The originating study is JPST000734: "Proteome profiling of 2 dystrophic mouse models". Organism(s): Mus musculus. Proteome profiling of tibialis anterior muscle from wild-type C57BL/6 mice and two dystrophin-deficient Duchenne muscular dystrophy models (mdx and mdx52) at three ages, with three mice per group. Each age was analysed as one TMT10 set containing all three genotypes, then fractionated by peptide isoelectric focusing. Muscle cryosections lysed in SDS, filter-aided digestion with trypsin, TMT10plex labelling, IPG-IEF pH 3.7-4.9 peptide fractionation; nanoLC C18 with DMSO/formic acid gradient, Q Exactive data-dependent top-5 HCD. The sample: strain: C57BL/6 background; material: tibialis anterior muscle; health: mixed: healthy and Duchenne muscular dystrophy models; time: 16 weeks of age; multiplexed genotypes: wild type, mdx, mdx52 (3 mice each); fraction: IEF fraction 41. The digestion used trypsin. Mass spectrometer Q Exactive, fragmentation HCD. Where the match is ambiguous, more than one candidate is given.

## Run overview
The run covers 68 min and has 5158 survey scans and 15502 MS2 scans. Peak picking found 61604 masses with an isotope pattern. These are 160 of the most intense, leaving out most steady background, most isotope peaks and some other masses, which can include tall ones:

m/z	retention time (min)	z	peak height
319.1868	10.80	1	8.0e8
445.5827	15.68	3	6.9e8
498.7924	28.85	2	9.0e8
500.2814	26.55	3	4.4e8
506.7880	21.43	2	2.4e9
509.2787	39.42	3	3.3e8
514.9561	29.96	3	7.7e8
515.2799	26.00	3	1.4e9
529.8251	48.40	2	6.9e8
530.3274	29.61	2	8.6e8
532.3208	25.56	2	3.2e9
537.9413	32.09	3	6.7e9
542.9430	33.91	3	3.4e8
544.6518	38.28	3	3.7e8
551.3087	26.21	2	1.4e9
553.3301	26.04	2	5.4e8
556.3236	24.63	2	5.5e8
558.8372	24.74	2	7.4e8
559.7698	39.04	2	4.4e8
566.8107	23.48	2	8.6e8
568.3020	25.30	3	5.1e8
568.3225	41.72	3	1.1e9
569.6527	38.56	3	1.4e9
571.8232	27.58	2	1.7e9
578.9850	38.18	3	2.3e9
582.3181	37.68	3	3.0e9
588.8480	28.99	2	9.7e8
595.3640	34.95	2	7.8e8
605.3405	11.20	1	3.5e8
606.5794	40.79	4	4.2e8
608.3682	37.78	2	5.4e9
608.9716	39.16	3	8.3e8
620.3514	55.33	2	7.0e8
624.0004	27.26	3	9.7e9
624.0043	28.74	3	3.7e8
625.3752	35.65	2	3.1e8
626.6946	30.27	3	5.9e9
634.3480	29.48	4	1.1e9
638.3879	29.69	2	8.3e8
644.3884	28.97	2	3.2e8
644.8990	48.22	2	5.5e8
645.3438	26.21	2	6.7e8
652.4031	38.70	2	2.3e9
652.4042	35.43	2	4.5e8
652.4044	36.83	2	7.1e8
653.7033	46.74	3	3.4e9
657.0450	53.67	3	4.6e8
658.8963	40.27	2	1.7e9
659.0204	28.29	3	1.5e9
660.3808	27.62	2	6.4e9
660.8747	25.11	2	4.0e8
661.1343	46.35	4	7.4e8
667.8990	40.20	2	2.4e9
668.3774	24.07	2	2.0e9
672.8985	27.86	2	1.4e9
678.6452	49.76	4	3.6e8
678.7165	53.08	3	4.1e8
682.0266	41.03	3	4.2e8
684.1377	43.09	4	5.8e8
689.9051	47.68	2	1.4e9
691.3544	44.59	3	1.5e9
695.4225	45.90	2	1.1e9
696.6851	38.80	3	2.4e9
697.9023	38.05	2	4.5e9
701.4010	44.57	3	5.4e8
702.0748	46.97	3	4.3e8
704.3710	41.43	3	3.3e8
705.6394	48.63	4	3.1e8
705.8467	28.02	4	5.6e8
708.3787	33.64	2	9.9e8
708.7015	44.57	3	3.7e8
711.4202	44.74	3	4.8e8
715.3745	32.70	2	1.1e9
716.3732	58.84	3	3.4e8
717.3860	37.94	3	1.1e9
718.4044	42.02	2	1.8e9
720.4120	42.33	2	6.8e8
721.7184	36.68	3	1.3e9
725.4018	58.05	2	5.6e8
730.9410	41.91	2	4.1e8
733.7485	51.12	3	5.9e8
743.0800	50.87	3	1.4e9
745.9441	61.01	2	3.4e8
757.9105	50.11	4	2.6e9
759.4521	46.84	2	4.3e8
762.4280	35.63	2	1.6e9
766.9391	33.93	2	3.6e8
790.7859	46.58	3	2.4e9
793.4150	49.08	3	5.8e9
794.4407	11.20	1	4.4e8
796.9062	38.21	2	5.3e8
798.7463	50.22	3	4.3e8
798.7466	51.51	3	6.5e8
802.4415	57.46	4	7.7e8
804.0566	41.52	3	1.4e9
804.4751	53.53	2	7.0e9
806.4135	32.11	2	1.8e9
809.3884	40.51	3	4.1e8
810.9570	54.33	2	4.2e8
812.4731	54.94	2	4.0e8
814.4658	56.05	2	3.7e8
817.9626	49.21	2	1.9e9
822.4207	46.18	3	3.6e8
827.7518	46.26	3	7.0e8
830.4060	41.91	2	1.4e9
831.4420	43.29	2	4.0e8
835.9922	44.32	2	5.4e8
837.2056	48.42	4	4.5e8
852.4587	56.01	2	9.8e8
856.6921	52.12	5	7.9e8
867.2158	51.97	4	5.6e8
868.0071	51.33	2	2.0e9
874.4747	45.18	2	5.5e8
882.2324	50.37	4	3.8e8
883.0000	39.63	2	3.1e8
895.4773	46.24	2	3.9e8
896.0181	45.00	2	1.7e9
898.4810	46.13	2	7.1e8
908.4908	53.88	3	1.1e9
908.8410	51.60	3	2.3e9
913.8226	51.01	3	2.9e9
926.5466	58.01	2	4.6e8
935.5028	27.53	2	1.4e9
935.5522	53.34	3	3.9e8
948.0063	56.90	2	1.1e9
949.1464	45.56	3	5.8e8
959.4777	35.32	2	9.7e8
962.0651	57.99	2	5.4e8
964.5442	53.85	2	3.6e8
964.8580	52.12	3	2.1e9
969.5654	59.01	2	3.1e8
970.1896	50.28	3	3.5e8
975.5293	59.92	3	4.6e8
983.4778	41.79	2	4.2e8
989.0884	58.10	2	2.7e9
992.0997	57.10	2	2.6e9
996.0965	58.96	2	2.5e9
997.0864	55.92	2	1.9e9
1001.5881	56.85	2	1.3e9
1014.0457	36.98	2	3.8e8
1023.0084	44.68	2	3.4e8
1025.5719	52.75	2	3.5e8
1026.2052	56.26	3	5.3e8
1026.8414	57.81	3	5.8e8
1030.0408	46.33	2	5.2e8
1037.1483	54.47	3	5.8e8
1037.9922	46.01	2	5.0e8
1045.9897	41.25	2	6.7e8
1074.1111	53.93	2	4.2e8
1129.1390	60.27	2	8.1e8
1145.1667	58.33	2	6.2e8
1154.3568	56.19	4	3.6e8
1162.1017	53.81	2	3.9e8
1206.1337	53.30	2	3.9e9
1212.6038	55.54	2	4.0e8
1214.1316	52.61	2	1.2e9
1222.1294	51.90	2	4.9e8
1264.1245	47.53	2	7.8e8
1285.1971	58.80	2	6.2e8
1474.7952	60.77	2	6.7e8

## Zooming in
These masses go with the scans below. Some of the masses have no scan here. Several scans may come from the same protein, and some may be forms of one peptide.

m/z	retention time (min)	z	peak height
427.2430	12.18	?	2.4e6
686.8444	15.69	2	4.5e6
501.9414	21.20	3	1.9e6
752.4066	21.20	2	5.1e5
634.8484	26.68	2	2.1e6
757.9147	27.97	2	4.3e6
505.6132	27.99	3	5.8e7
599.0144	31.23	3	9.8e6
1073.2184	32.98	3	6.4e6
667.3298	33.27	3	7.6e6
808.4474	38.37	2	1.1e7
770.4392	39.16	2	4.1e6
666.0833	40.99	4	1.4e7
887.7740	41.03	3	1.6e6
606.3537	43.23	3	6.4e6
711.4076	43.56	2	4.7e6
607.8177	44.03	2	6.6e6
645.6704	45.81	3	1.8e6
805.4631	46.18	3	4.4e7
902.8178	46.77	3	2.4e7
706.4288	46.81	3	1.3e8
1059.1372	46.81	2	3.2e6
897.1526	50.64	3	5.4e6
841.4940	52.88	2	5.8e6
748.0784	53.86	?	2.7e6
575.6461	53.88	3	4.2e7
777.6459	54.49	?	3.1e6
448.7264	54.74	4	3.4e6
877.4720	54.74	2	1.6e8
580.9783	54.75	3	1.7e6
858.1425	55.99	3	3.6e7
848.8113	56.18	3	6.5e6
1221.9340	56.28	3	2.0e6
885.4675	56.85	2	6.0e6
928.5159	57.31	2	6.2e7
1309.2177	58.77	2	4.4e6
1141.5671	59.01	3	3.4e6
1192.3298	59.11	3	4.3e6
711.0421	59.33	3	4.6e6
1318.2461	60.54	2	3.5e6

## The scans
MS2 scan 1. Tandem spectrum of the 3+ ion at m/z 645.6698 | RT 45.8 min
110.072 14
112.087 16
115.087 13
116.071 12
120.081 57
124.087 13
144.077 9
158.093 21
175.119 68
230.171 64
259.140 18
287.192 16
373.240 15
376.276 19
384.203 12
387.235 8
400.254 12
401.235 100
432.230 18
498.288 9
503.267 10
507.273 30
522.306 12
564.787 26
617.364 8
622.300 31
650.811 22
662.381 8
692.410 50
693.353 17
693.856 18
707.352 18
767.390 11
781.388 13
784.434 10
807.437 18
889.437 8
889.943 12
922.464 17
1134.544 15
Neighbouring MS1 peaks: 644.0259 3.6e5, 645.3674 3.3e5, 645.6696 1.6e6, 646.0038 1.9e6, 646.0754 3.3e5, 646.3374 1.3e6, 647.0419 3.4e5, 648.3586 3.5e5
Peaks accounted for: R-NH3 immonium = 112.09; F immonium = 120.08; y1-NH3 = 158.09; y1 = 175.12; whole tag = 230.17; y2-NH3 = 259.14; b1 = 287.19; a2 = 373.24; b2 = 401.24; b3 = 498.29; b7(2+) = 507.27; y4 = 522.31; b8(2+) = 564.79; b9(2+) = 622.30; b10(2+) = 650.81; y6 = 692.41; b11(2+) = 707.35; b5-NH3 = 784.43; y7 = 807.44; y8 = 922.46; y10 = 1134.54
Peptide candidates:
1. (+229.16)-GNPFRPDDDGIFVTR	99%
Source protein: Erbin (Erbin, Q80TH2)

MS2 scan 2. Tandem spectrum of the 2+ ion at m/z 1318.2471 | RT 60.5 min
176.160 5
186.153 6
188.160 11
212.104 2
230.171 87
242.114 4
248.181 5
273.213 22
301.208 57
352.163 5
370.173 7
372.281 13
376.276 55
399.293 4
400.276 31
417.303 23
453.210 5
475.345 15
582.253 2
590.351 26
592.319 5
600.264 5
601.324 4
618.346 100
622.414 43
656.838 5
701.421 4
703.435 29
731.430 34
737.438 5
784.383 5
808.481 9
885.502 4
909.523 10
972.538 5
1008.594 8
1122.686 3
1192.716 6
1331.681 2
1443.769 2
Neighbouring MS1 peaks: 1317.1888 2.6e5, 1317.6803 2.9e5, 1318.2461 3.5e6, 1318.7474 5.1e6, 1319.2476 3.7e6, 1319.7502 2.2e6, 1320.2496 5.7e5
Peaks accounted for: whole tag = 230.17; internal PGS = 242.11; a1 = 273.21; b1 = 301.21; internal PGSQ = 370.17; a2 = 372.28; y1 = 376.28; b2 = 400.28; y2 = 475.35; a3 = 590.35; internal PGSQTE = 600.26; b3 = 618.35; y3 = 622.41; a4 = 703.44; b4 = 731.43; y4 = 737.44; y5 = 808.48; b6 = 885.50; y6 = 909.52; b7 = 972.54; y7 = 1008.59; y9 = 1192.72; b11 = 1443.77
Peptide candidates:
1. (+229.16)-AVW(+31.99)LPGSQTELAIVTADFVK(+229.16)	90%
Source protein: E3 ubiquitin-protein ligase UBR4 (Ubr4, A2AN08)

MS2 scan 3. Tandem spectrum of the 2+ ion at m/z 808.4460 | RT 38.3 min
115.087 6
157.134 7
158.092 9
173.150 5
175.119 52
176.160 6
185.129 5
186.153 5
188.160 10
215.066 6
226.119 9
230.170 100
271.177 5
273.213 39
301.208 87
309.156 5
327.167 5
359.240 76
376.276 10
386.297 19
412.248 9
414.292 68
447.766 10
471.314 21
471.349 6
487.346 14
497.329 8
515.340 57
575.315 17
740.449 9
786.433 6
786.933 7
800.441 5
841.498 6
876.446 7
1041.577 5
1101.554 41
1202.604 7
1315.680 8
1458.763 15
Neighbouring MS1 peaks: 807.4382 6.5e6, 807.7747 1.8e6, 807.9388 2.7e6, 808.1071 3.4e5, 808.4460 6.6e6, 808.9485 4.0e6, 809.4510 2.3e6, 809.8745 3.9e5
Peaks accounted for: internal AI-CO = 157.13; y1-NH3 = 158.09; y1 = 175.12; internal AI = 185.13; internal PQ = 226.12; whole tag = 230.17; y2-NH3 = 271.18; a1 = 273.21; b1 = 301.21; internal TPQ-H2O = 309.16; internal TPQ = 327.17; y3 = 359.24; a2 = 386.30; b2 = 414.29; a3 = 487.35; b3-H2O = 497.33; b3 = 515.34; y5 = 575.32; b5 = 740.45; b6 = 841.50; y8 = 876.45; b8 = 1041.58; y10 = 1101.55; y11 = 1202.60; y12 = 1315.68
Peptide candidates:
1. (+229.16)-ALTPQTAETDAIR	99%
Source protein: EARP and GARP complex-interacting protein 1 (Eipr1, Q8K0G5)

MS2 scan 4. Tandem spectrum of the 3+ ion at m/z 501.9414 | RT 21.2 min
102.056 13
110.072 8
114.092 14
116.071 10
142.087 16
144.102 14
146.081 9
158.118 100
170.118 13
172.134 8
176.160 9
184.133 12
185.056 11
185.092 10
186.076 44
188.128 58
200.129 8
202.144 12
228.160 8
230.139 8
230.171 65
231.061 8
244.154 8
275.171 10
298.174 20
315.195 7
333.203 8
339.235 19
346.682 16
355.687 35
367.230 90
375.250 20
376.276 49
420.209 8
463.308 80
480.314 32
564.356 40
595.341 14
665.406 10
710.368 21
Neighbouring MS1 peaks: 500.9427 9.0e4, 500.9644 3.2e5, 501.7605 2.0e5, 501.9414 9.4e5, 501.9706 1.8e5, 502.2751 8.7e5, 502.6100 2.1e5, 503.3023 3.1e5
Peaks accounted for: E immonium = 102.06; H immonium = 110.07; whole tag = 230.17; internal N(+0.98)D = 231.06; b3(2+) = 298.17; y4(2+) = 333.20; a1 = 339.24; b4-H2O(2+) = 346.68; b4(2+) = 355.69; b1 = 367.23; y1 = 376.28; b5(2+) = 420.21; y2 = 463.31; b2 = 480.31; y3 = 564.36; b3 = 595.34; y4 = 665.41; b4 = 710.37
Peptide candidates:
1. (+229.16)-HLN(+0.98)DETTSK(+229.16)	99%
Source protein: CYFIP-related Rac1 interactor B (Cyrib, Q921M7)

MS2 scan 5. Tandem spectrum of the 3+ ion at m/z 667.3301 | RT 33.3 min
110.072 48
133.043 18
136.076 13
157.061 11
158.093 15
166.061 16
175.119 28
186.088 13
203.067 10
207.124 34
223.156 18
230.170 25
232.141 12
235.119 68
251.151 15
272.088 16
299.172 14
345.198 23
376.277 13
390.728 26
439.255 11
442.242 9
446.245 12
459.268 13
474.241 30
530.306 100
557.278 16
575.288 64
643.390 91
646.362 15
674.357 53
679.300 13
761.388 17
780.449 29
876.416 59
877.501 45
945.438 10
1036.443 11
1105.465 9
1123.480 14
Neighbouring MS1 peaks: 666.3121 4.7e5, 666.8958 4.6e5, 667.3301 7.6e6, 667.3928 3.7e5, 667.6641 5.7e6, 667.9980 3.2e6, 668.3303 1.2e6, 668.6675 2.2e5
Peaks accounted for: H immonium = 110.07; C(cam) immonium = 133.04; y1-NH3 = 158.09; y1 = 175.12; internal AN = 186.09; internal SD = 203.07; internal PH-CO = 207.12; internal HI-CO = 223.16; whole tag = 230.17; y2 = 232.14; internal PH = 235.12; internal HI = 251.15; internal IAN = 299.17; b1 = 345.20; y7(2+) = 390.73; y8(2+) = 439.26; y4-NH3 = 442.24; a2 = 446.25; y4 = 459.27; b2 = 474.24; y5 = 530.31; b3-H2O = 557.28; b3 = 575.29; y6 = 643.39; a4 = 646.36; b4 = 674.36; b10(2+) = 679.30; b5 = 761.39; y7 = 780.45; b6 = 876.42; y8 = 877.50; b7 = 1036.44; b8-H2O = 1105.47; b8 = 1123.48
Peptide candidates:
1. (+229.16)-DETVSDC(+57.02)SPHIANIGR	99%
Source protein: F-actin-capping protein subunit beta (Capzb, P47757)

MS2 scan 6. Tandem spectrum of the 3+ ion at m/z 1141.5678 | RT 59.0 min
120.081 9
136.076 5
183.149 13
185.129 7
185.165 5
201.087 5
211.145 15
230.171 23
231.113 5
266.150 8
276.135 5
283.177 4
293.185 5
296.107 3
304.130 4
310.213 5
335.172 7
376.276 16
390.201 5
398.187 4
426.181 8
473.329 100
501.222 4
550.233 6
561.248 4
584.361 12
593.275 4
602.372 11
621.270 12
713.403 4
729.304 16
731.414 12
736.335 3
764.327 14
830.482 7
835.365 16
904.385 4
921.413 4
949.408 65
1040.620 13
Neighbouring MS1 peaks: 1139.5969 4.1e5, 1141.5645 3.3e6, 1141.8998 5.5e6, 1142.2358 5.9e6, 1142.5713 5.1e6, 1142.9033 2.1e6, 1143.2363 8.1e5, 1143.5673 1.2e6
Peaks accounted for: F immonium = 120.08; Y immonium = 136.08; internal PL-CO = 183.15; internal LA = 185.13; internal AE = 201.09; internal PL = 211.15; whole tag = 230.17; internal PPA = 266.15; internal FQ = 276.14; internal PLV = 310.21; y1 = 376.28; b1 = 390.20; internal PPAC(+57.02) = 426.18; y2 = 473.33; b2 = 550.23; y3-H2O = 584.36; a3 = 593.28; y3 = 602.37; b3 = 621.27; y4-H2O = 713.40; y4 = 731.41; a4 = 736.34; b4 = 764.33; y5 = 830.48; b5 = 835.37; a6 = 921.41; b6 = 949.41; y7 = 1040.62
Peptide candidates:
1. (+229.16)-C(+57.02)C(+57.02)AE(+14.02)ANPPAC(+57.02)YGTVLAEFQPLVEEPK(+229.16)	40%
Source protein: Albumin (Alb, P07724), if the peptide is right

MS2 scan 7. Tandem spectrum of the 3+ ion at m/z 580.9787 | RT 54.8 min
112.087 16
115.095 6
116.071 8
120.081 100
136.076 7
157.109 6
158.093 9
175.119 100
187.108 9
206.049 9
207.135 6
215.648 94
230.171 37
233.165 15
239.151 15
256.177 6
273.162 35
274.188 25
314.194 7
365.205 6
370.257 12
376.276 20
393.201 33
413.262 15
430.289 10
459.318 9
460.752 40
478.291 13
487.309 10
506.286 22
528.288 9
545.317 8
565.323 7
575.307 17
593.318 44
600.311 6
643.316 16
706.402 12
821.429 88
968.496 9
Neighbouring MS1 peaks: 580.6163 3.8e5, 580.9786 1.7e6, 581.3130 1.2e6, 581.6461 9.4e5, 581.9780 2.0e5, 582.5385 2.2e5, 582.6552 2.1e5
Peaks accounted for: R-NH3 immonium = 112.09; F immonium = 120.08; y1-H2O = 157.11; y1-NH3 = 158.09; y1 = 175.12; y3-NH3(2+) = 207.14; y3(2+) = 215.65; whole tag = 230.17; internal VR = 256.18; y4(2+) = 273.16; y2-NH3 = 314.19; a1 = 365.21; b1 = 393.20; y3-NH3 = 413.26; y3 = 430.29; y7(2+) = 460.75; a2 = 478.29; b2 = 506.29; y4-NH3 = 528.29; y4 = 545.32; a3 = 565.32; precursor-NH3(3+) = 575.31; b3 = 593.32; y5-NH3 = 643.32; b4 = 706.40; b5 = 821.43; b6 = 968.50
Peptide candidates:
1. (+229.16)-M(+31.99)LSLDFLDDVRR	90%
Source protein: Signal peptidase complex catalytic subunit SEC11A (Sec11a, Q9R0P6)

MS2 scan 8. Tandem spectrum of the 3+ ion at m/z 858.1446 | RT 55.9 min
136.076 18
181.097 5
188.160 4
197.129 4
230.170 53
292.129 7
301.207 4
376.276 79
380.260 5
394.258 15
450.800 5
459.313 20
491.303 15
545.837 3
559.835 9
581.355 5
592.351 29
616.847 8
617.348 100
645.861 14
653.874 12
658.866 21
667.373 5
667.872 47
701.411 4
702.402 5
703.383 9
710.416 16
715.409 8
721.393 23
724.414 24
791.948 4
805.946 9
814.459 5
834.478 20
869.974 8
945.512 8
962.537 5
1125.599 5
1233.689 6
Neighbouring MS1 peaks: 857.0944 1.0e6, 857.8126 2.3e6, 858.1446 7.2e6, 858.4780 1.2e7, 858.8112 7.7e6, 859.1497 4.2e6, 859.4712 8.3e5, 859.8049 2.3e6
Peaks accounted for: Y immonium = 136.08; whole tag = 230.17; internal YQ = 292.13; b1 = 301.21; y1 = 376.28; b3(2+) = 394.26; b4(2+) = 450.80; y2 = 491.30; b5(2+) = 559.84; y3 = 592.35; b6(2+) = 617.35; b7-H2O(2+) = 658.87; b7(2+) = 667.87; y4-H2O = 703.38; b8-H2O(2+) = 715.41; y4 = 721.39; b8(2+) = 724.41; b9(2+) = 805.95; y5 = 834.48; b10(2+) = 869.97; y6-NH3 = 945.51; y6 = 962.54; y7 = 1125.60; b6 = 1233.69
Peptide candidates:
1. (+229.16)-AK(+229.16)ELW(+31.99)DTLYQLETDK(+229.16)	90%
Source protein: Troponin T, fast skeletal muscle (Tnnt3, Q9QZ47)

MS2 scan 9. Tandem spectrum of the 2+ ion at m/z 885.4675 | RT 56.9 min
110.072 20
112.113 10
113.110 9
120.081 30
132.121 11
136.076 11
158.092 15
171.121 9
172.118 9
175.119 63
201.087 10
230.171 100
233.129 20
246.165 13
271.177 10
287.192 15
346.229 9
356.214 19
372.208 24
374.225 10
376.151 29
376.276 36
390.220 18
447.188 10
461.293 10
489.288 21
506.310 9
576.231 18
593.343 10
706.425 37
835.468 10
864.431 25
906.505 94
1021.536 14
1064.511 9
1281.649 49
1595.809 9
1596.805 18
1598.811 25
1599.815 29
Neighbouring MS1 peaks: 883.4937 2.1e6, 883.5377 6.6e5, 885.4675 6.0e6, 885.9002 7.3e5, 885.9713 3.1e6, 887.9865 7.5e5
Peaks accounted for: nothing assigned
Peptide candidates: no peptide assigned

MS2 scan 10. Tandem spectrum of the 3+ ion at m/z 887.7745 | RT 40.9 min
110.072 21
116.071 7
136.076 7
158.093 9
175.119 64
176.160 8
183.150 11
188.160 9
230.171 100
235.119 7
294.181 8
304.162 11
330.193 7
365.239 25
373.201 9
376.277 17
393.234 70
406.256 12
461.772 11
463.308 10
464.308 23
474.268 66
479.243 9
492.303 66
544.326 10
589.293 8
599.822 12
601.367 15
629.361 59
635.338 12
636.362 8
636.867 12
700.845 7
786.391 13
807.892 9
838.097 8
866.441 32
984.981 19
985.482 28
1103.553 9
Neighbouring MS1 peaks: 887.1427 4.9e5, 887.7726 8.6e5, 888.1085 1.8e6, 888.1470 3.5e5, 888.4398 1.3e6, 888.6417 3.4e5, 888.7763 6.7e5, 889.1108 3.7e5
Peaks accounted for: H immonium = 110.07; Y immonium = 136.08; y1-NH3 = 158.09; y1 = 175.12; whole tag = 230.17; internal HP = 235.12; y2 = 304.16; a1 = 365.24; y6(2+) = 373.20; b1 = 393.23; b6-H2O(2+) = 461.77; a2 = 464.31; y4 = 474.27; b2 = 492.30; y5 = 589.29; b8(2+) = 599.82; a3 = 601.37; b3 = 629.36; b9(2+) = 635.34; precursor-CH4SO(3+) = 866.44
Peptide candidates:
1. (+229.16)-YVHPLTEEAIEEM(+15.99)ERDGLER	99%
Source protein: Ferrochelatase, mitochondrial (Fech, P22315)

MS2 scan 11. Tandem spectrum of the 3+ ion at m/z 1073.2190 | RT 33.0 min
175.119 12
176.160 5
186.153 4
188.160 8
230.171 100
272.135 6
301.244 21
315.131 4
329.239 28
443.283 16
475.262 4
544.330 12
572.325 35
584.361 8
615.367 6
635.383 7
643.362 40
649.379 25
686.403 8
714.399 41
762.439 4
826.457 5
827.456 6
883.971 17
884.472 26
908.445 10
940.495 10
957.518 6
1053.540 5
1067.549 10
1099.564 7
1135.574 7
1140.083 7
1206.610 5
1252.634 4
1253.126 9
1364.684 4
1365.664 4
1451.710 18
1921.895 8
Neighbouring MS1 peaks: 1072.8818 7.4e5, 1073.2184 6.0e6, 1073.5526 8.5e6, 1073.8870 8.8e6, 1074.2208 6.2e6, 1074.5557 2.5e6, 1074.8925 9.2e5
Peaks accounted for: y1 = 175.12; whole tag = 230.17; y2-NH3 = 272.14; a1 = 301.24; internal NEA = 315.13; b1 = 329.24; b2 = 443.28; y4 = 475.26; a3 = 544.33; b3 = 572.33; internal PEK(+229.16) = 584.36; a4 = 615.37; b4 = 643.36; b8(2+) = 649.38; a5 = 686.40; b5 = 714.40; b11(2+) = 826.46; b12(2+) = 883.97; b12(2+)+i = 884.47; y9 = 908.45; b7 = 940.50; precursor-NH3(3+) = 1067.55; y12 = 1135.57; y13 = 1206.61; y23(2+) = 1252.63; y23(2+)+i = 1253.13; y15 = 1364.68; y16 = 1451.71
Peptide candidates:
1. (+229.16)-VNEAAPEK(+229.16)PQEDSGTAGGISSTSASVNR	99%
Source protein: E3 ubiquitin-protein ligase UBR4 (Ubr4, A2AN08)

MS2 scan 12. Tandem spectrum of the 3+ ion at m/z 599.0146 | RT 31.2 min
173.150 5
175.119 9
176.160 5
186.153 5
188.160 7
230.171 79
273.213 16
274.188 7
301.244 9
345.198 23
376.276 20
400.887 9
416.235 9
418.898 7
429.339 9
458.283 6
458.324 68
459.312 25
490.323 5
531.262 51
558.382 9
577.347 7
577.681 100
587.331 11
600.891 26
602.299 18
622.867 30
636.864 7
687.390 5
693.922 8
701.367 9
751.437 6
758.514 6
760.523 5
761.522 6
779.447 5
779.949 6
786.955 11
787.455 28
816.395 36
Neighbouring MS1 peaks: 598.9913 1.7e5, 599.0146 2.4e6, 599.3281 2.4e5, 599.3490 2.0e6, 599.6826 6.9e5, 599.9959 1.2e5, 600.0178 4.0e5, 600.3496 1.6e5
Peaks accounted for: whole tag = 230.17; b1 = 345.20; y1 = 376.28; b2 = 416.24; y4-CH4SO(2+) = 458.32; y2-CH4SO = 459.31; y4(2+) = 490.32; b3 = 531.26; y3-CH4SO = 558.38; precursor-CH4SO(3+) = 577.68; b7(2+) = 587.33; b4 = 602.30; b8(2+) = 636.86; b5 = 701.37; b6 = 816.40
Peptide candidates:
1. (+229.16)-DADAVDK(+229.16)VM(+15.99)K(+229.16)	99%
Source protein: Protein S100 (S100a1, Q91V77)

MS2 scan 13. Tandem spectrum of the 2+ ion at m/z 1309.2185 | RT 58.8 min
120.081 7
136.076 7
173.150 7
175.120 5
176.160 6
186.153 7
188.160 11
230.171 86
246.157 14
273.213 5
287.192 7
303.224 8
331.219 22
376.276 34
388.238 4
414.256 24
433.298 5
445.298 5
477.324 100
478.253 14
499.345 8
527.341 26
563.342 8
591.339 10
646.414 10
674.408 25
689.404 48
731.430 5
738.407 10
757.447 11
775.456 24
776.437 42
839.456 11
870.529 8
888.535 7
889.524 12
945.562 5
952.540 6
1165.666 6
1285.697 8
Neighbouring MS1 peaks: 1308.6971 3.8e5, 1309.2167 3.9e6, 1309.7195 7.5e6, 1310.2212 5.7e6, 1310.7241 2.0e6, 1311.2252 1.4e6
Peaks accounted for: F immonium = 120.08; Y immonium = 136.08; whole tag = 230.17; a1 = 303.22; b1 = 331.22; y1 = 376.28; b2-CH4SO = 414.26; y2 = 477.32; b2 = 478.25; b3-CH4SO = 527.34; a3 = 563.34; b3 = 591.34; b4-CH4SO = 674.41; y4 = 689.40; b4 = 738.41; b5-CH4SO = 775.46; y5 = 776.44; b5 = 839.46; b6-CH4SO = 888.54; y6 = 889.52; b7-CH4SO = 945.56; b6 = 952.54; y8 = 1165.67
Peptide candidates:
1. (+229.16)-TM(+15.99)LFTIGQSEVYLISPDTK(+229.16)	99%
Source protein: TBC1 domain family member 1 (Tbc1d1, Q60949)

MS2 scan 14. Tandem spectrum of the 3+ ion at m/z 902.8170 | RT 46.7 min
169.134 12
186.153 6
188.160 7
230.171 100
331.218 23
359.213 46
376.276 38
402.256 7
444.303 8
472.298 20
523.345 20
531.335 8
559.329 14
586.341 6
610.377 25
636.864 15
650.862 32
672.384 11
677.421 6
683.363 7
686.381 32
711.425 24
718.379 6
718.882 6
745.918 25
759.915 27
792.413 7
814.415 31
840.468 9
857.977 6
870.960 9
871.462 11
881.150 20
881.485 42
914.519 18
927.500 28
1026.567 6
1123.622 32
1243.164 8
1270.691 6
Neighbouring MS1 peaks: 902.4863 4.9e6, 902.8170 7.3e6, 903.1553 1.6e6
Peaks accounted for: whole tag = 230.17; a1 = 331.22; b1 = 359.21; y1 = 376.28; a2 = 444.30; b2 = 472.30; y2 = 523.35; a3 = 531.34; b3 = 559.33; y3 = 610.38; y4 = 711.43; b9(2+) = 718.38; b9(2+)+i = 718.88; b6-CH4SO = 814.42; y5 = 840.47; precursor-CH4SO(3+) = 881.15; precursor-CH4SO(3+)+i = 881.49; y12(2+) = 914.52; y6 = 927.50; y7 = 1026.57; y8 = 1123.62; y9 = 1270.69
Peptide candidates:
1. (+229.16)-ELSM(+15.99)GDK(+229.16)EAFPVSETSFK(+229.16) as its M+1 isotope	99%
Source protein: TBC1 domain family member 1 (Tbc1d1, Q60949)

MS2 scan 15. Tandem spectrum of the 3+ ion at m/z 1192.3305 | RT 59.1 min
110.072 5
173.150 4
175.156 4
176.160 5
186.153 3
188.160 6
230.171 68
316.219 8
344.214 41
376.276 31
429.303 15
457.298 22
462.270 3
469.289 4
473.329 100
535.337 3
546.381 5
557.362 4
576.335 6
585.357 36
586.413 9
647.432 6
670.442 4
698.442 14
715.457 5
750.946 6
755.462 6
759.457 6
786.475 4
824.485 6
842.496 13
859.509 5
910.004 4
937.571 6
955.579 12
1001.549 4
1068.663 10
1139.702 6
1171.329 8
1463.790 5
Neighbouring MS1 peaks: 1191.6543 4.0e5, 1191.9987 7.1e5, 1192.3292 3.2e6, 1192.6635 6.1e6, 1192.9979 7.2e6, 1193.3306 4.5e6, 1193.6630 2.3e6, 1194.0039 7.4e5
Peaks accounted for: whole tag = 230.17; a1 = 316.22; b1 = 344.21; y1 = 376.28; a2 = 429.30; b2 = 457.30; y2 = 473.33; a3 = 557.36; internal W(+31.99)K(+229.16) = 576.34; b3 = 585.36; y3 = 586.41; a4 = 670.44; b4 = 698.44; y4 = 715.46; y8-NH3(2+) = 750.95; b5 = 755.46; y8(2+) = 759.46; b6-H2O = 824.49; b6 = 842.50; y11(2+) = 910.00; b7-H2O = 937.57; b7 = 955.58; b8 = 1068.66; b9 = 1139.70
Peptide candidates:
1. (+229.16)-NIQLGSLIALM(+15.99)VEEGEDW(+31.99)K(+229.16)QVEIPK(+229.16)	85%
Source protein: Pyruvate dehydrogenase protein X component, mitochondrial (Pdhx, Q8BKZ9)

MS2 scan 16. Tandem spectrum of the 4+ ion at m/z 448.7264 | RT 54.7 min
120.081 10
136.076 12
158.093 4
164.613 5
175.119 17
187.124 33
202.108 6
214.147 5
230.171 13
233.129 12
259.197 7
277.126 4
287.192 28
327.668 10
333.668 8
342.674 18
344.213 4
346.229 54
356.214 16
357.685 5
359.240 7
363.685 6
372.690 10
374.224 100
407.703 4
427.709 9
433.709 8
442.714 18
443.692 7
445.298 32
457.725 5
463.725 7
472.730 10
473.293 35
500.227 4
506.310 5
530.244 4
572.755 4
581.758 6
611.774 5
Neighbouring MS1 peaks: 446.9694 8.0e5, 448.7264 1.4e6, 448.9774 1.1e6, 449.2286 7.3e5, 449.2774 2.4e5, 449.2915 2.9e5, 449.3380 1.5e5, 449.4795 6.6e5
Peaks accounted for: nothing assigned
Peptide candidates: unknown

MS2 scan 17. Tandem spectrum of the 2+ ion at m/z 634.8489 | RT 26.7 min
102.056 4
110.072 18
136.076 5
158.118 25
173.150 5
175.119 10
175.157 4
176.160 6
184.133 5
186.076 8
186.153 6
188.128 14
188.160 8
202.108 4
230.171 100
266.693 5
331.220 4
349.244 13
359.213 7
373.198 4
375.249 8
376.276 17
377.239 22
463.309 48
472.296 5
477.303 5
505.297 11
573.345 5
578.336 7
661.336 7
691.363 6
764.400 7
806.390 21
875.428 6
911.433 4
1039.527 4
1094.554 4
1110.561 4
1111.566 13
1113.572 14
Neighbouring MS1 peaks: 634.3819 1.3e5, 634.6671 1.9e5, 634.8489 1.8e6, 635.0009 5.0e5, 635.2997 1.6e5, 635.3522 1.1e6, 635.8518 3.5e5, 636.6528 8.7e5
Peaks accounted for: E immonium = 102.06; whole tag = 230.17; a1 = 349.24; y1 = 376.28; b1 = 377.24; y2 = 463.31; a2 = 477.30; b2 = 505.30; y3 = 578.34; b4 = 691.36; y5 = 764.40; b5 = 806.39; y6-NH3 = 875.43
Peptide candidates:
1. (+229.16)-FQGEN(+0.98)SK(+229.16)	99%
Source protein: Coiled-coil domain-containing protein 124 (Ccdc124, Q9D8X2)

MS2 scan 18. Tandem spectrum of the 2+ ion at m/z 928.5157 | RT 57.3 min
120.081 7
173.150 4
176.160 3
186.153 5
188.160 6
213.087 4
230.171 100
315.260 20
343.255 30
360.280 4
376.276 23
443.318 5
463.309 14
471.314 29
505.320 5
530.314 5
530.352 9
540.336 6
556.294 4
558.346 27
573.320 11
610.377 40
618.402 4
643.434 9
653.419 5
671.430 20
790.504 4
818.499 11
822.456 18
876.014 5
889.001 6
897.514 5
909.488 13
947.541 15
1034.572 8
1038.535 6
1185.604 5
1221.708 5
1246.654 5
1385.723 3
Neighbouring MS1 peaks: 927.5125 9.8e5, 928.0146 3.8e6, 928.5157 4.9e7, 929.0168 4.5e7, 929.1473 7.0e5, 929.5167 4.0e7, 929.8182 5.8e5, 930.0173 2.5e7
Peaks accounted for: F immonium = 120.08; internal PD = 213.09; whole tag = 230.17; a1 = 315.26; b1 = 343.26; y1 = 376.28; a2 = 443.32; y2 = 463.31; b2 = 471.31; a3 = 530.35; b3-H2O = 540.34; b3 = 558.35; y3 = 610.38; a4 = 643.43; b4-H2O = 653.42; b4 = 671.43; a5 = 790.50; b5 = 818.50; y5 = 822.46; y6 = 909.49; b6 = 947.54; b7 = 1034.57; y7 = 1038.54; y8 = 1185.60; b9 = 1246.65; y10 = 1385.72
Peptide candidates:
1. (+229.16)-LQSLFESPDFSK(+229.16)	99%
Source protein: Pigment epithelium-derived factor (Serpinf1, P97298)

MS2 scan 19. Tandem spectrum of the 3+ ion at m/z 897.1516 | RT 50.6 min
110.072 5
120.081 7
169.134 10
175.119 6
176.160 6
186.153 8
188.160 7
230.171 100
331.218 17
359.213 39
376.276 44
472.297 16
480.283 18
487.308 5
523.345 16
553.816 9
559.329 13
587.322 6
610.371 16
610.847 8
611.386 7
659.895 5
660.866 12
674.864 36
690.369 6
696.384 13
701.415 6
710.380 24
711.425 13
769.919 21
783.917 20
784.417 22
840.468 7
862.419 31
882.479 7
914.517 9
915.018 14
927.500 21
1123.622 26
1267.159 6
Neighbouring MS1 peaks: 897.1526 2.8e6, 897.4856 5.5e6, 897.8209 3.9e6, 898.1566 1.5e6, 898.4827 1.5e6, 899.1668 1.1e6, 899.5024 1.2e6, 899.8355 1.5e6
Peaks accounted for: F immonium = 120.08; whole tag = 230.17; a1 = 331.22; b1 = 359.21; y1 = 376.28; b2 = 472.30; internal K(+229.16)E = 487.31; y2 = 523.35; b3 = 559.33; y3 = 610.37; b8(2+) = 674.86; b4 = 690.37; b9(2+) = 710.38; y4 = 711.43; b10(2+) = 783.92; b10(2+)+i = 784.42; y5 = 840.47; b6 = 862.42; y12(2+) = 914.52; y12(2+)+i = 915.02; y6 = 927.50; y8 = 1123.62
Peptide candidates:
1. (+229.16)-ELSMGDK(+229.16)EAFPVSETSFK(+229.16)	99%
Source protein: TBC1 domain family member 1 (Tbc1d1, Q60949)

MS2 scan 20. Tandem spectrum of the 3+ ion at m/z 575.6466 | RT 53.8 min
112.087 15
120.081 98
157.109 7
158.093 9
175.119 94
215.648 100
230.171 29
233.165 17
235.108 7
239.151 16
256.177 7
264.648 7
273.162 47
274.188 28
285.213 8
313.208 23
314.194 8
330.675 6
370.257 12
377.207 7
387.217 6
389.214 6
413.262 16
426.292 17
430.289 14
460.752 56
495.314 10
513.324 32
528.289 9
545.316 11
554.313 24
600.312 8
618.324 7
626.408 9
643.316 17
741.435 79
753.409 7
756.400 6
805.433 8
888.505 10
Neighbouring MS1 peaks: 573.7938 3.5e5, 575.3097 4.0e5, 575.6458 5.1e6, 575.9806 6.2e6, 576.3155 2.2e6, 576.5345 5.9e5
Against scan 7, the neutral mass is about 16.00 Da lighter. The peaks in common include that scan's y1, y3, y3(2+), y4, y4(2+) and y7(2+). Moved by the same mass: that scan's b1 to 377.21, b5 to 805.43.
Peaks accounted for: R-NH3 immonium = 112.09; F immonium = 120.08; y1-H2O = 157.11; y1-NH3 = 158.09; y1 = 175.12; y3(2+) = 215.65; whole tag = 230.17; internal VR = 256.18; y4-NH3(2+) = 264.65; y4(2+) = 273.16; y2-H2O = 313.21; y2-NH3 = 314.19; y5(2+) = 330.68; b1 = 377.21; y6(2+) = 387.22; y3-NH3 = 413.26; b2-CH4SO = 426.29; y3 = 430.29; y7(2+) = 460.75; b3-CH4SO = 513.32; y4-NH3 = 528.29; y4 = 545.32; precursor-CH4SO(3+) = 554.31; y10(2+) = 618.32; b4-CH4SO = 626.41; y5-NH3 = 643.32; b5-CH4SO = 741.44; y6-NH3 = 756.40; b5 = 805.43; b6-CH4SO = 888.51
Peptide candidates:
1. (+229.16)-M(+15.99)LSLDFLDDVRR	99%
Source protein: Signal peptidase complex catalytic subunit SEC11A (Sec11a, Q9R0P6)

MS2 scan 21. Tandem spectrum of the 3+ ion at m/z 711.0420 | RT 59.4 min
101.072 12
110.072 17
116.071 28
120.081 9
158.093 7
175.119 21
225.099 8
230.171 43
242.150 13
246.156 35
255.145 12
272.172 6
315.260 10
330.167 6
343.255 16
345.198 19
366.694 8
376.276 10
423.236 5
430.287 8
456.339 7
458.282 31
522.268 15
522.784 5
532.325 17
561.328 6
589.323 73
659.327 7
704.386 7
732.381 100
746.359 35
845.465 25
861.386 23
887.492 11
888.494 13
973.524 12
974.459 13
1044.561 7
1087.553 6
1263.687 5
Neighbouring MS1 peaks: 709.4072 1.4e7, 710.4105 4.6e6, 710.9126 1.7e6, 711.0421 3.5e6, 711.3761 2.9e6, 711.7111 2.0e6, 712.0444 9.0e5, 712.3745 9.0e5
Peaks accounted for: Q immonium = 101.07; H immonium = 110.07; F immonium = 120.08; y1-NH3 = 158.09; y1 = 175.12; internal SH = 225.10; whole tag = 230.17; internal LQ = 242.15; y2 = 246.16; y5(2+) = 330.17; b1 = 345.20; a2 = 430.29; b2 = 458.28; y4 = 522.27; a3 = 561.33; b3 = 589.32; y5 = 659.33; a4 = 704.39; b4 = 732.38; y6 = 746.36; b5 = 845.47; y7 = 861.39; b6 = 973.52; b7 = 1044.56; y9 = 1087.55
Peptide candidates:
1. (+229.16)-DLME(+14.02)LQALIDSHFEAR	90%
Source protein: Troponin T, fast skeletal muscle (Tnnt3, Q9QZ47)

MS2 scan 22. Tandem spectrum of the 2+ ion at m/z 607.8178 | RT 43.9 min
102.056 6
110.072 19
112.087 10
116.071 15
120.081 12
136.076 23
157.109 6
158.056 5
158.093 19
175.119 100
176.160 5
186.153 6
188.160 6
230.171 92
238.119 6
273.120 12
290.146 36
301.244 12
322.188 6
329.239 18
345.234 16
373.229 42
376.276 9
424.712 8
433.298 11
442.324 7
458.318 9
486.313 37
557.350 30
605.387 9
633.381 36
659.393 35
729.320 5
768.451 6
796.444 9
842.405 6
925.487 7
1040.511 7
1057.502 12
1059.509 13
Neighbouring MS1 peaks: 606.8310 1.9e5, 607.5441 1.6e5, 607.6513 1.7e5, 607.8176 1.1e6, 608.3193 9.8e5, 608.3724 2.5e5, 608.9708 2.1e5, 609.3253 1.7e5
Peaks accounted for: E immonium = 102.06; R-NH3 immonium = 112.09; F immonium = 120.08; Y immonium = 136.08; y1-H2O = 157.11; y1-NH3 = 158.09; y1 = 175.12; whole tag = 230.17; y2-NH3 = 273.12; y2 = 290.15; a1 = 345.23; b1 = 373.23; a2 = 458.32; b2 = 486.31; a3 = 605.39; b3 = 633.38; y5 = 729.32; a4 = 768.45; b4 = 796.44; y6 = 842.41; b5 = 925.49; b6 = 1040.51
Peptide candidates:
1. (+229.16)-E(+14.02)LFYEDR	90%
Source protein: Four and a half LIM domains protein 3 (Fhl3, Q9R059)

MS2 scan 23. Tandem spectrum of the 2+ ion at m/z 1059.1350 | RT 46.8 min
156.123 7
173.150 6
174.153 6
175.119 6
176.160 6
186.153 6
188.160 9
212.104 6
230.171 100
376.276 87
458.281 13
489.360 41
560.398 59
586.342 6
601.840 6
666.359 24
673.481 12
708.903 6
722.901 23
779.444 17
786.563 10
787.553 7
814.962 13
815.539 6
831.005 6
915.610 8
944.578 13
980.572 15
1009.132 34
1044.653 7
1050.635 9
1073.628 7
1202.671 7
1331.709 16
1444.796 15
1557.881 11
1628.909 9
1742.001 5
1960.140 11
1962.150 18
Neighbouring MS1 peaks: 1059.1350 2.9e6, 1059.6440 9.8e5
Peaks accounted for: whole tag = 230.17; y1 = 376.28; b1 = 458.28; y2 = 489.36; y3 = 560.40; b5(2+) = 601.84; b6(2+) = 666.36; y4 = 673.48; b7(2+) = 722.90; b8(2+) = 779.44; y5 = 786.56; b9(2+) = 814.96; b2 = 815.54; y6 = 915.61; b3 = 944.58; y7 = 1044.65; b4 = 1073.63; b5 = 1202.67; b6 = 1331.71; b7 = 1444.80; b8 = 1557.88; b9 = 1628.91; b10 = 1742.00
Peptide candidates:
1. (+229.16)-K(+100.02)K(+229.16)EEEELIALK(+229.16)	90%
Source protein: Troponin T, fast skeletal muscle (Tnnt3, Q9QZ47) (or a close relative)

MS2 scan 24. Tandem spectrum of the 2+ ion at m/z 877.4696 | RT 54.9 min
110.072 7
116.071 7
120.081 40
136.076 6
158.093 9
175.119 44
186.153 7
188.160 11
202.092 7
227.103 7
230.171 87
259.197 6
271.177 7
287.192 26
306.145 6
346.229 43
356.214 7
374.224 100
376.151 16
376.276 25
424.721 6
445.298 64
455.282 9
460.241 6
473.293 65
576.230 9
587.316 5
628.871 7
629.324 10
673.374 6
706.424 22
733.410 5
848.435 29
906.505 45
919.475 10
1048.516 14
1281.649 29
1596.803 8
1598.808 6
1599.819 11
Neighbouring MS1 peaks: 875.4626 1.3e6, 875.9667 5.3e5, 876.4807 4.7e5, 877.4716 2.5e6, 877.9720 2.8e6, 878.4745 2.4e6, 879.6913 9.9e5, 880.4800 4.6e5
Peaks accounted for: F immonium = 120.08; Y immonium = 136.08; y1-NH3 = 158.09; y1 = 175.12; whole tag = 230.17; a1 = 259.20; y2-NH3 = 271.18; b1 = 287.19; internal SFA = 306.15; a2 = 346.23; b2-H2O = 356.21; b2 = 374.22; internal PYD = 376.15; a3 = 445.30; b3-H2O = 455.28; b3 = 473.29; internal PYDAE = 576.23; y6 = 706.42; b5 = 733.41; b6 = 848.44; y8 = 906.51; b7 = 919.48; b8 = 1048.52; y11 = 1281.65
Peptide candidates:
1. (+229.16)-GSVPYDAELSFALR	99%
Source protein: Alpha-1-syntrophin (Snta1, Q61234)

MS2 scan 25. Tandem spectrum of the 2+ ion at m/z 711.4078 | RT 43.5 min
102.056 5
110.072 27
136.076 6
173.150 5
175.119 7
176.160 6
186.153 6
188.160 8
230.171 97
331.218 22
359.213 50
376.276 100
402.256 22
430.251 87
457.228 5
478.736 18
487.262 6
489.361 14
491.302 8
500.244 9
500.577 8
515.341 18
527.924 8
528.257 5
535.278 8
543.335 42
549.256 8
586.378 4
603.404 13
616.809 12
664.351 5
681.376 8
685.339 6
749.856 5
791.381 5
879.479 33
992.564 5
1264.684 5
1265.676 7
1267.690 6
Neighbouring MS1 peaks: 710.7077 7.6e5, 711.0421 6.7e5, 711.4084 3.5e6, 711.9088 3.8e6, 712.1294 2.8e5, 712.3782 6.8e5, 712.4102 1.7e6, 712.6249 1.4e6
Peaks accounted for: E immonium = 102.06; whole tag = 230.17; a1 = 331.22; b1 = 359.21; y1 = 376.28; a2 = 402.26; b2 = 430.25; y2 = 491.30; a3 = 515.34; b3 = 543.34; y3-NH3 = 664.35; y3 = 681.38; y5 = 879.48; y6 = 992.56
Peptide candidates:
1. (+229.16)-EALPTW(+3.99)DK(+229.16)	90%
Source protein: COP9 signalosome complex subunit 4 (Cops4, O88544)

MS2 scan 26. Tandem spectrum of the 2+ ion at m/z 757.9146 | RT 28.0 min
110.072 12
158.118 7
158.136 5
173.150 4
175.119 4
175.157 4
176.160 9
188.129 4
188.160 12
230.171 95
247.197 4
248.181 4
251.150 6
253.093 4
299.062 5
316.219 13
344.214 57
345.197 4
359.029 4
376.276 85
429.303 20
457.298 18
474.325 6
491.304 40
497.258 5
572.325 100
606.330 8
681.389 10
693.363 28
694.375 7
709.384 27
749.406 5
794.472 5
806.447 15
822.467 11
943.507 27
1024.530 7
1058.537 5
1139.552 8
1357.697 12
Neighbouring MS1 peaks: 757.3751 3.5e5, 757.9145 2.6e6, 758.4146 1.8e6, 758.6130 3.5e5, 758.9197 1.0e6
Peaks accounted for: H immonium = 110.07; whole tag = 230.17; internal HL = 251.15; internal DH = 253.09; a1 = 316.22; b1 = 344.21; y1 = 376.28; a2 = 429.30; b2 = 457.30; y2 = 491.30; b3 = 572.33; y3 = 606.33; a4 = 681.39; y4 = 693.36; b4 = 709.38; precursor-NH3(2+) = 749.41; a5 = 794.47; y5 = 806.45; b5 = 822.47; y6 = 943.51; b7 = 1024.53; y7 = 1058.54; b8 = 1139.55
Peptide candidates:
1. (+229.16)-NIDHLSDDK(+229.16)	99%
Source protein: Troponin T, fast skeletal muscle (Tnnt3, Q9QZ47)

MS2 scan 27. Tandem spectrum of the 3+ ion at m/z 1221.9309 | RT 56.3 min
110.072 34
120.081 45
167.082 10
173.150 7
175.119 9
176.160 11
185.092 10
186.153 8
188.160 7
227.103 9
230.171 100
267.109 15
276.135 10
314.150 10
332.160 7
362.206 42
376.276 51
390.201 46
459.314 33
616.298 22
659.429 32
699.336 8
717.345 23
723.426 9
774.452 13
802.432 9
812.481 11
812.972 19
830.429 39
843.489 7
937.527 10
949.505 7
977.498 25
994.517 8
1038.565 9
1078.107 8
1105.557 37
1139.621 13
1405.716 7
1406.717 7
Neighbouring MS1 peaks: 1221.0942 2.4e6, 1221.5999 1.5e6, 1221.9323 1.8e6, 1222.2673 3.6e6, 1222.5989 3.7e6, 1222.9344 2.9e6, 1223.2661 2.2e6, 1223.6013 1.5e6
Peaks accounted for: H immonium = 110.07; F immonium = 120.08; internal PS-H2O = 167.08; internal PS = 185.09; internal PE = 227.10; whole tag = 230.17; internal HE = 267.11; internal FQ = 276.14; internal PSF-H2O = 314.15; internal PSF = 332.16; a1 = 362.21; y1 = 376.28; b1 = 390.20; y2-CH4SO = 459.31; b3 = 616.30; y4-CH4SO = 659.43; b4-H2O = 699.34; b4 = 717.35; y4 = 723.43; y5-CH4SO = 774.45; a5 = 802.43; b5 = 830.43; y6-CH4SO = 937.53; a6 = 949.51; b6 = 977.50; y7-CH4SO = 1038.57; b7 = 1105.56; y8-CH4SO = 1139.62; y10-CH4SO = 1405.72; y10-CH4SO+i = 1406.72
Peptide candidates:
1. (+229.16)-C(+57.02)PETLFQPSFIGMESAGIHETTYN(+0.98)SIM(+15.99)K(+229.16)	70%
2. (+229.16)-C(+57.02)PETLFQPSFIGMESAGIHETTYNSIM(+15.99)K(+229.16) as its M+1 isotope	5%
Source protein: Actin, alpha skeletal muscle (Acta1, P68134) (or a close relative), if the peptide is right

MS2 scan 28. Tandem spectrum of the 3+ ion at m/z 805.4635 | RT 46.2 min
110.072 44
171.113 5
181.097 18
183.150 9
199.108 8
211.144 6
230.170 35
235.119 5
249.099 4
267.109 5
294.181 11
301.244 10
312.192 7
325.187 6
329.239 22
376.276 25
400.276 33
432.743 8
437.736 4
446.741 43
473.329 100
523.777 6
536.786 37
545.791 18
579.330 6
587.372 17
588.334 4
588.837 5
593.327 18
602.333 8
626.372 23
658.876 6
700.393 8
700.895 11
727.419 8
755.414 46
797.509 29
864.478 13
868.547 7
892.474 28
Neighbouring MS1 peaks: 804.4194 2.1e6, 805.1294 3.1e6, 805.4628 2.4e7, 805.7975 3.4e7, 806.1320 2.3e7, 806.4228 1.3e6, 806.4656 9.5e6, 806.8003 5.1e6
Peaks accounted for: H immonium = 110.07; internal PT-CO = 171.11; internal PT-H2O = 181.10; internal PL-CO = 183.15; internal PT = 199.11; internal PL = 211.14; whole tag = 230.17; internal HP = 235.12; internal EH-H2O = 249.10; internal EH = 267.11; internal PTL-H2O = 294.18; a1 = 301.24; internal PTL = 312.19; internal PLN = 325.19; b1 = 329.24; y1 = 376.28; b2 = 400.28; b6-H2O(2+) = 437.74; b6(2+) = 446.74; y2 = 473.33; b8-H2O(2+) = 536.79; b8(2+) = 545.79; y3 = 587.37; b9-H2O(2+) = 593.33; b9(2+) = 602.33; b4 = 626.37; b10(2+) = 658.88; b11-H2O(2+) = 700.39; b11-H2O(2+)+i = 700.90; a5 = 727.42; b5 = 755.41; y5 = 797.51; a6 = 864.48; y6 = 868.55; b6 = 892.47
Peptide candidates:
1. (+229.16)-VAPEEHPTLLTEAPLNPK(+229.16)	99%
Source protein: Actin, alpha skeletal muscle (Acta1, P68134) (or a close relative)

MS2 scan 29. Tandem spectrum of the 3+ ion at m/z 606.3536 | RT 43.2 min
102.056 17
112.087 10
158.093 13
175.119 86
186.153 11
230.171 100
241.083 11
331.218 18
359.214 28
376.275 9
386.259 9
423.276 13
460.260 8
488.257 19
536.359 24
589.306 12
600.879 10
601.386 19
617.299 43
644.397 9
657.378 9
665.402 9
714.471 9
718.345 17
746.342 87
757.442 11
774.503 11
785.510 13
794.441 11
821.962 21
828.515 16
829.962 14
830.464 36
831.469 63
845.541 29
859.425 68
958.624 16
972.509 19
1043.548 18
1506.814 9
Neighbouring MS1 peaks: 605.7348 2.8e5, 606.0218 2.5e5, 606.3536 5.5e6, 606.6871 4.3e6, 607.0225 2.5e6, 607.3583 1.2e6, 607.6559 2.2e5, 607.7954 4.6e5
Peaks accounted for: E immonium = 102.06; R-NH3 immonium = 112.09; y1-NH3 = 158.09; y1 = 175.12; whole tag = 230.17; y3(2+) = 331.22; b1 = 359.21; y5(2+) = 423.28; a2 = 460.26; b2 = 488.26; y7(2+) = 536.36; a3 = 589.31; y8(2+) = 600.88; b3 = 617.30; y3-NH3 = 644.40; y9(2+) = 665.40; a4 = 718.35; b4 = 746.34; b9(2+) = 757.44; y4 = 774.50; y5-NH3 = 828.52; y5 = 845.54; b5 = 859.43; y6 = 958.62; b6 = 972.51; b7 = 1043.55
Peptide candidates:
1. (+229.16)-EEEELIALK(+229.16)ER	99%
Source protein: Troponin T, fast skeletal muscle (Tnnt3, Q9QZ47)

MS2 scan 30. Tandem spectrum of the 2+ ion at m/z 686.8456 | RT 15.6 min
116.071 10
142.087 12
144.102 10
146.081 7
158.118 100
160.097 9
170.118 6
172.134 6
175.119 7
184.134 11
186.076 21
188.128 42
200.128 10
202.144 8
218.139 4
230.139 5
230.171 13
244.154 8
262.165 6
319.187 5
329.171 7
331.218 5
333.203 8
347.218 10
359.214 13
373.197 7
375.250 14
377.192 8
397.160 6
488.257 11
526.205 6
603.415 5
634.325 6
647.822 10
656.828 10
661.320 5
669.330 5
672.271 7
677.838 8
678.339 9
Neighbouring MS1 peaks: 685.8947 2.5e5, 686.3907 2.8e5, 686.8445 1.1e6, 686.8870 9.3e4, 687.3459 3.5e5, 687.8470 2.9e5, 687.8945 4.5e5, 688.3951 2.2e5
Peaks accounted for: y1 = 175.12; whole tag = 230.17; a1 = 331.22; b1 = 359.21; b2 = 488.26; y3 = 603.42; precursor-H2O(2+) = 677.84; precursor-NH3(2+) = 678.34
Peptide candidates:
1. (+229.16)-EEEDAK(+229.16)R + a calcium ion in place of two protons (+37.947 Da) (site open)	40%
Source protein: Troponin T, fast skeletal muscle (Tnnt3, Q9QZ47), if the peptide is right

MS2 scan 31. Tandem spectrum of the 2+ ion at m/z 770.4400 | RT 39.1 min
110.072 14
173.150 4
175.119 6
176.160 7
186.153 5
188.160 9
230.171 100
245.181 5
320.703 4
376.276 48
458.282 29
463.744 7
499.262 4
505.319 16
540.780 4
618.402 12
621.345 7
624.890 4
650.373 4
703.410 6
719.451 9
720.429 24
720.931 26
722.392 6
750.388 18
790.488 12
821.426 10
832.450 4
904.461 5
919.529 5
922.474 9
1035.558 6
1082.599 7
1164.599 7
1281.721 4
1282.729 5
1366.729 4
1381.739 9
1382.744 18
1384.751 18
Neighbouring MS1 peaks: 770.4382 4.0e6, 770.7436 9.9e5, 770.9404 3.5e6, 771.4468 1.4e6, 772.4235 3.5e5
Peaks accounted for: whole tag = 230.17; y1 = 376.28; b1 = 458.28; y2 = 505.32; y3 = 618.40; b2 = 621.35; y4 = 719.45; a3 = 722.39; b3 = 750.39; y5 = 790.49; b4 = 821.43; b5-H2O = 904.46; y6 = 919.53; b5 = 922.47; b6 = 1035.56; y7 = 1082.60; b7 = 1164.60
Peptide candidates:
1. (+229.16)-K(+100.02)YEATLEK(+229.16)	90%
Source protein: Albumin (Alb, P07724)

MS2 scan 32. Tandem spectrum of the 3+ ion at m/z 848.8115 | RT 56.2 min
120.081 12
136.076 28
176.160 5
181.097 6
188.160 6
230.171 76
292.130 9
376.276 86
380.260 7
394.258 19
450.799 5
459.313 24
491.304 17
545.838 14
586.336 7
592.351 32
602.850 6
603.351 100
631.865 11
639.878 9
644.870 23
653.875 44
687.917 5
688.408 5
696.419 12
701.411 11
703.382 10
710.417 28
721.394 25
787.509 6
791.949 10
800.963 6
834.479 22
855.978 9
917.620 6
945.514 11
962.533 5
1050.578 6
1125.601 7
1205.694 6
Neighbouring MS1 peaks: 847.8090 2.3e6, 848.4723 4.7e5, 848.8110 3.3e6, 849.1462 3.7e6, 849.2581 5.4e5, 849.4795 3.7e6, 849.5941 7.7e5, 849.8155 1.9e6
Against scan 8, the neutral mass is about 28.00 Da lighter. Recurring here: that scan's b4(2+), y1, y2, y3, y4, y5, y6 and y7. Moved by the same mass, divided by the ion's charge: scan 8's b5(2+) to 545.84, b6 to 1205.69, b6(2+) to 603.35, b7(2+) to 653.88, b8(2+) to 710.42.
Peaks accounted for: Y immonium = 136.08; whole tag = 230.17; internal YQ = 292.13; y1 = 376.28; b3(2+) = 394.26; b4(2+) = 450.80; y2 = 491.30; b5(2+) = 545.84; y3 = 592.35; b6(2+) = 603.35; b7-H2O(2+) = 644.87; b7(2+) = 653.88; b8-H2O(2+) = 701.41; y4-H2O = 703.38; b8(2+) = 710.42; y4 = 721.39; b3 = 787.51; b9(2+) = 791.95; y5 = 834.48; b10(2+) = 855.98; y6-NH3 = 945.51; y6 = 962.53; y7 = 1125.60; b6 = 1205.69
Peptide candidates:
1. (+229.16)-AK(+229.16)ELW(+3.99)DTLYQLETDK(+229.16)	90%
Source protein: Troponin T, fast skeletal muscle (Tnnt3, Q9QZ47)

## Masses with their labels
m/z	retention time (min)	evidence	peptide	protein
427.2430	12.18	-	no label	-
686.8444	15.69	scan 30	(+229.16)-EEEDAK(+229.16)R with a calcium ion in place of two protons (+37.947 Da) (unlocalised) (only a guess)	Tnnt3, if the peptide is right
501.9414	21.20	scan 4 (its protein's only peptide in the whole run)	(+229.16)-HLN(+0.98)DETTSK(+229.16)	Cyrib (rests on one peptide)
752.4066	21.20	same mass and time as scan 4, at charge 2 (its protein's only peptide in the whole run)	(+229.16)-HLN(+0.98)DETTSK(+229.16)	Cyrib (rests on one peptide)
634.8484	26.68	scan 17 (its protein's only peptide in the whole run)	(+229.16)-FQGEN(+0.98)SK(+229.16)	Ccdc124 (rests on one peptide)
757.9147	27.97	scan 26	(+229.16)-NIDHLSDDK(+229.16)	Tnnt3
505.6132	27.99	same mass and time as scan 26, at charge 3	(+229.16)-NIDHLSDDK(+229.16)	Tnnt3
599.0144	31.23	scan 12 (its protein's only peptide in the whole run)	(+229.16)-DADAVDK(+229.16)VM(+15.99)K(+229.16)	S100a1 (rests on one peptide)
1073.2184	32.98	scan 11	(+229.16)-VNEAAPEK(+229.16)PQEDSGTAGGISSTSASVNR	Ubr4
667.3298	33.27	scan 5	(+229.16)-DETVSDC(+57.02)SPHIANIGR	Capzb
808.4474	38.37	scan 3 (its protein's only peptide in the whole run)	(+229.16)-ALTPQTAETDAIR	Eipr1 (rests on one peptide)
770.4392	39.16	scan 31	(+229.16)-K(+100.02)YEATLEK(+229.16)	Alb
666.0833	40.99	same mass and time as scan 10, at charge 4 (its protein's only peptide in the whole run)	(+229.16)-YVHPLTEEAIEEM(+15.99)ERDGLER	Fech (rests on one peptide)
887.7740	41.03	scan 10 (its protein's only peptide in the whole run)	(+229.16)-YVHPLTEEAIEEM(+15.99)ERDGLER	Fech (rests on one peptide)
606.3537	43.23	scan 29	(+229.16)-EEEELIALK(+229.16)ER	Tnnt3
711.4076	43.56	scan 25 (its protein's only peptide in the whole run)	(+229.16)-EALPTW(+3.99)DK(+229.16)	Cops4 (rests on one peptide)
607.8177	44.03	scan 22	(+229.16)-E(+14.02)LFYEDR	Fhl3
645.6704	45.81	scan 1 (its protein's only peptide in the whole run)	(+229.16)-GNPFRPDDDGIFVTR	Erbin (rests on one peptide)
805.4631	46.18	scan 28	(+229.16)-VAPEEHPTLLTEAPLNPK(+229.16)	Acta1 (or a close relative)
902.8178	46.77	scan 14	(+229.16)-ELSM(+15.99)GDK(+229.16)EAFPVSETSFK(+229.16) as its M+1 isotope	Tbc1d1
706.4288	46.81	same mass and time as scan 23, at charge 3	(+229.16)-K(+100.02)K(+229.16)EEEELIALK(+229.16)	Tnnt3 (or a close relative)
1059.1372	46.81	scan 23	(+229.16)-K(+100.02)K(+229.16)EEEELIALK(+229.16)	Tnnt3 (or a close relative)
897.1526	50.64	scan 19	(+229.16)-ELSMGDK(+229.16)EAFPVSETSFK(+229.16)	Tbc1d1
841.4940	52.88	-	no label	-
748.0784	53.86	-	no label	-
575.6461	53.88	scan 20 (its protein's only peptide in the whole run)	(+229.16)-M(+15.99)LSLDFLDDVRR	Sec11a (rests on one peptide)
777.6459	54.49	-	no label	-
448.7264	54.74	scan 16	no label	-
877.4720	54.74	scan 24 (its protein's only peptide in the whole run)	(+229.16)-GSVPYDAELSFALR	Snta1 (rests on one peptide)
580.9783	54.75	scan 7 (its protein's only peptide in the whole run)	(+229.16)-M(+31.99)LSLDFLDDVRR	Sec11a (rests on one peptide)
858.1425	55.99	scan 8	(+229.16)-AK(+229.16)ELW(+31.99)DTLYQLETDK(+229.16)	Tnnt3
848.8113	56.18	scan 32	(+229.16)-AK(+229.16)ELW(+3.99)DTLYQLETDK(+229.16)	Tnnt3
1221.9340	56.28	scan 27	(+229.16)-C(+57.02)PETLFQPSFIGMESAGIHETTYN(+0.98)SIM(+15.99)K(+229.16) (uncertain)	Acta1 (or a close relative), if the peptide is right
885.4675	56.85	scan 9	no label	-
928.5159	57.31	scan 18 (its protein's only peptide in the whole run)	(+229.16)-LQSLFESPDFSK(+229.16)	Serpinf1 (rests on one peptide)
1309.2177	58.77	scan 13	(+229.16)-TM(+15.99)LFTIGQSEVYLISPDTK(+229.16)	Tbc1d1
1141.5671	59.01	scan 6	(+229.16)-C(+57.02)C(+57.02)AE(+14.02)ANPPAC(+57.02)YGTVLAEFQPLVEEPK(+229.16) (only a guess)	Alb, if the peptide is right
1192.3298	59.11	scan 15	(+229.16)-NIQLGSLIALM(+15.99)VEEGEDW(+31.99)K(+229.16)QVEIPK(+229.16)	Pdhx
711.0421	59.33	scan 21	(+229.16)-DLME(+14.02)LQALIDSHFEAR	Tnnt3
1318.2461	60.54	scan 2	(+229.16)-AVW(+31.99)LPGSQTELAIVTADFVK(+229.16)	Ubr4

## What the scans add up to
- Scans 2 and 11: 2 peptides of E3 ubiquitin-protein ligase UBR4 (Ubr4, A2AN08). These scans cover residues 2003-2022 and 3764-3791 of its 5180 residues.
- Scans 8, 21, 23, 26, 29 and 32: 5 peptides of Troponin T, fast skeletal muscle (Tnnt3, Q9QZ47). These scans cover residues 81-109, 201-209 and 214-228 of its 272 residues. 1 of the peptides could also come from a close relative. Scan 30 may belong here too.
- Scans 13, 14 and 19: 2 peptides of TBC1 domain family member 1 (Tbc1d1, Q60949). These scans cover residues 282-300 and 538-555 of its 1255 residues.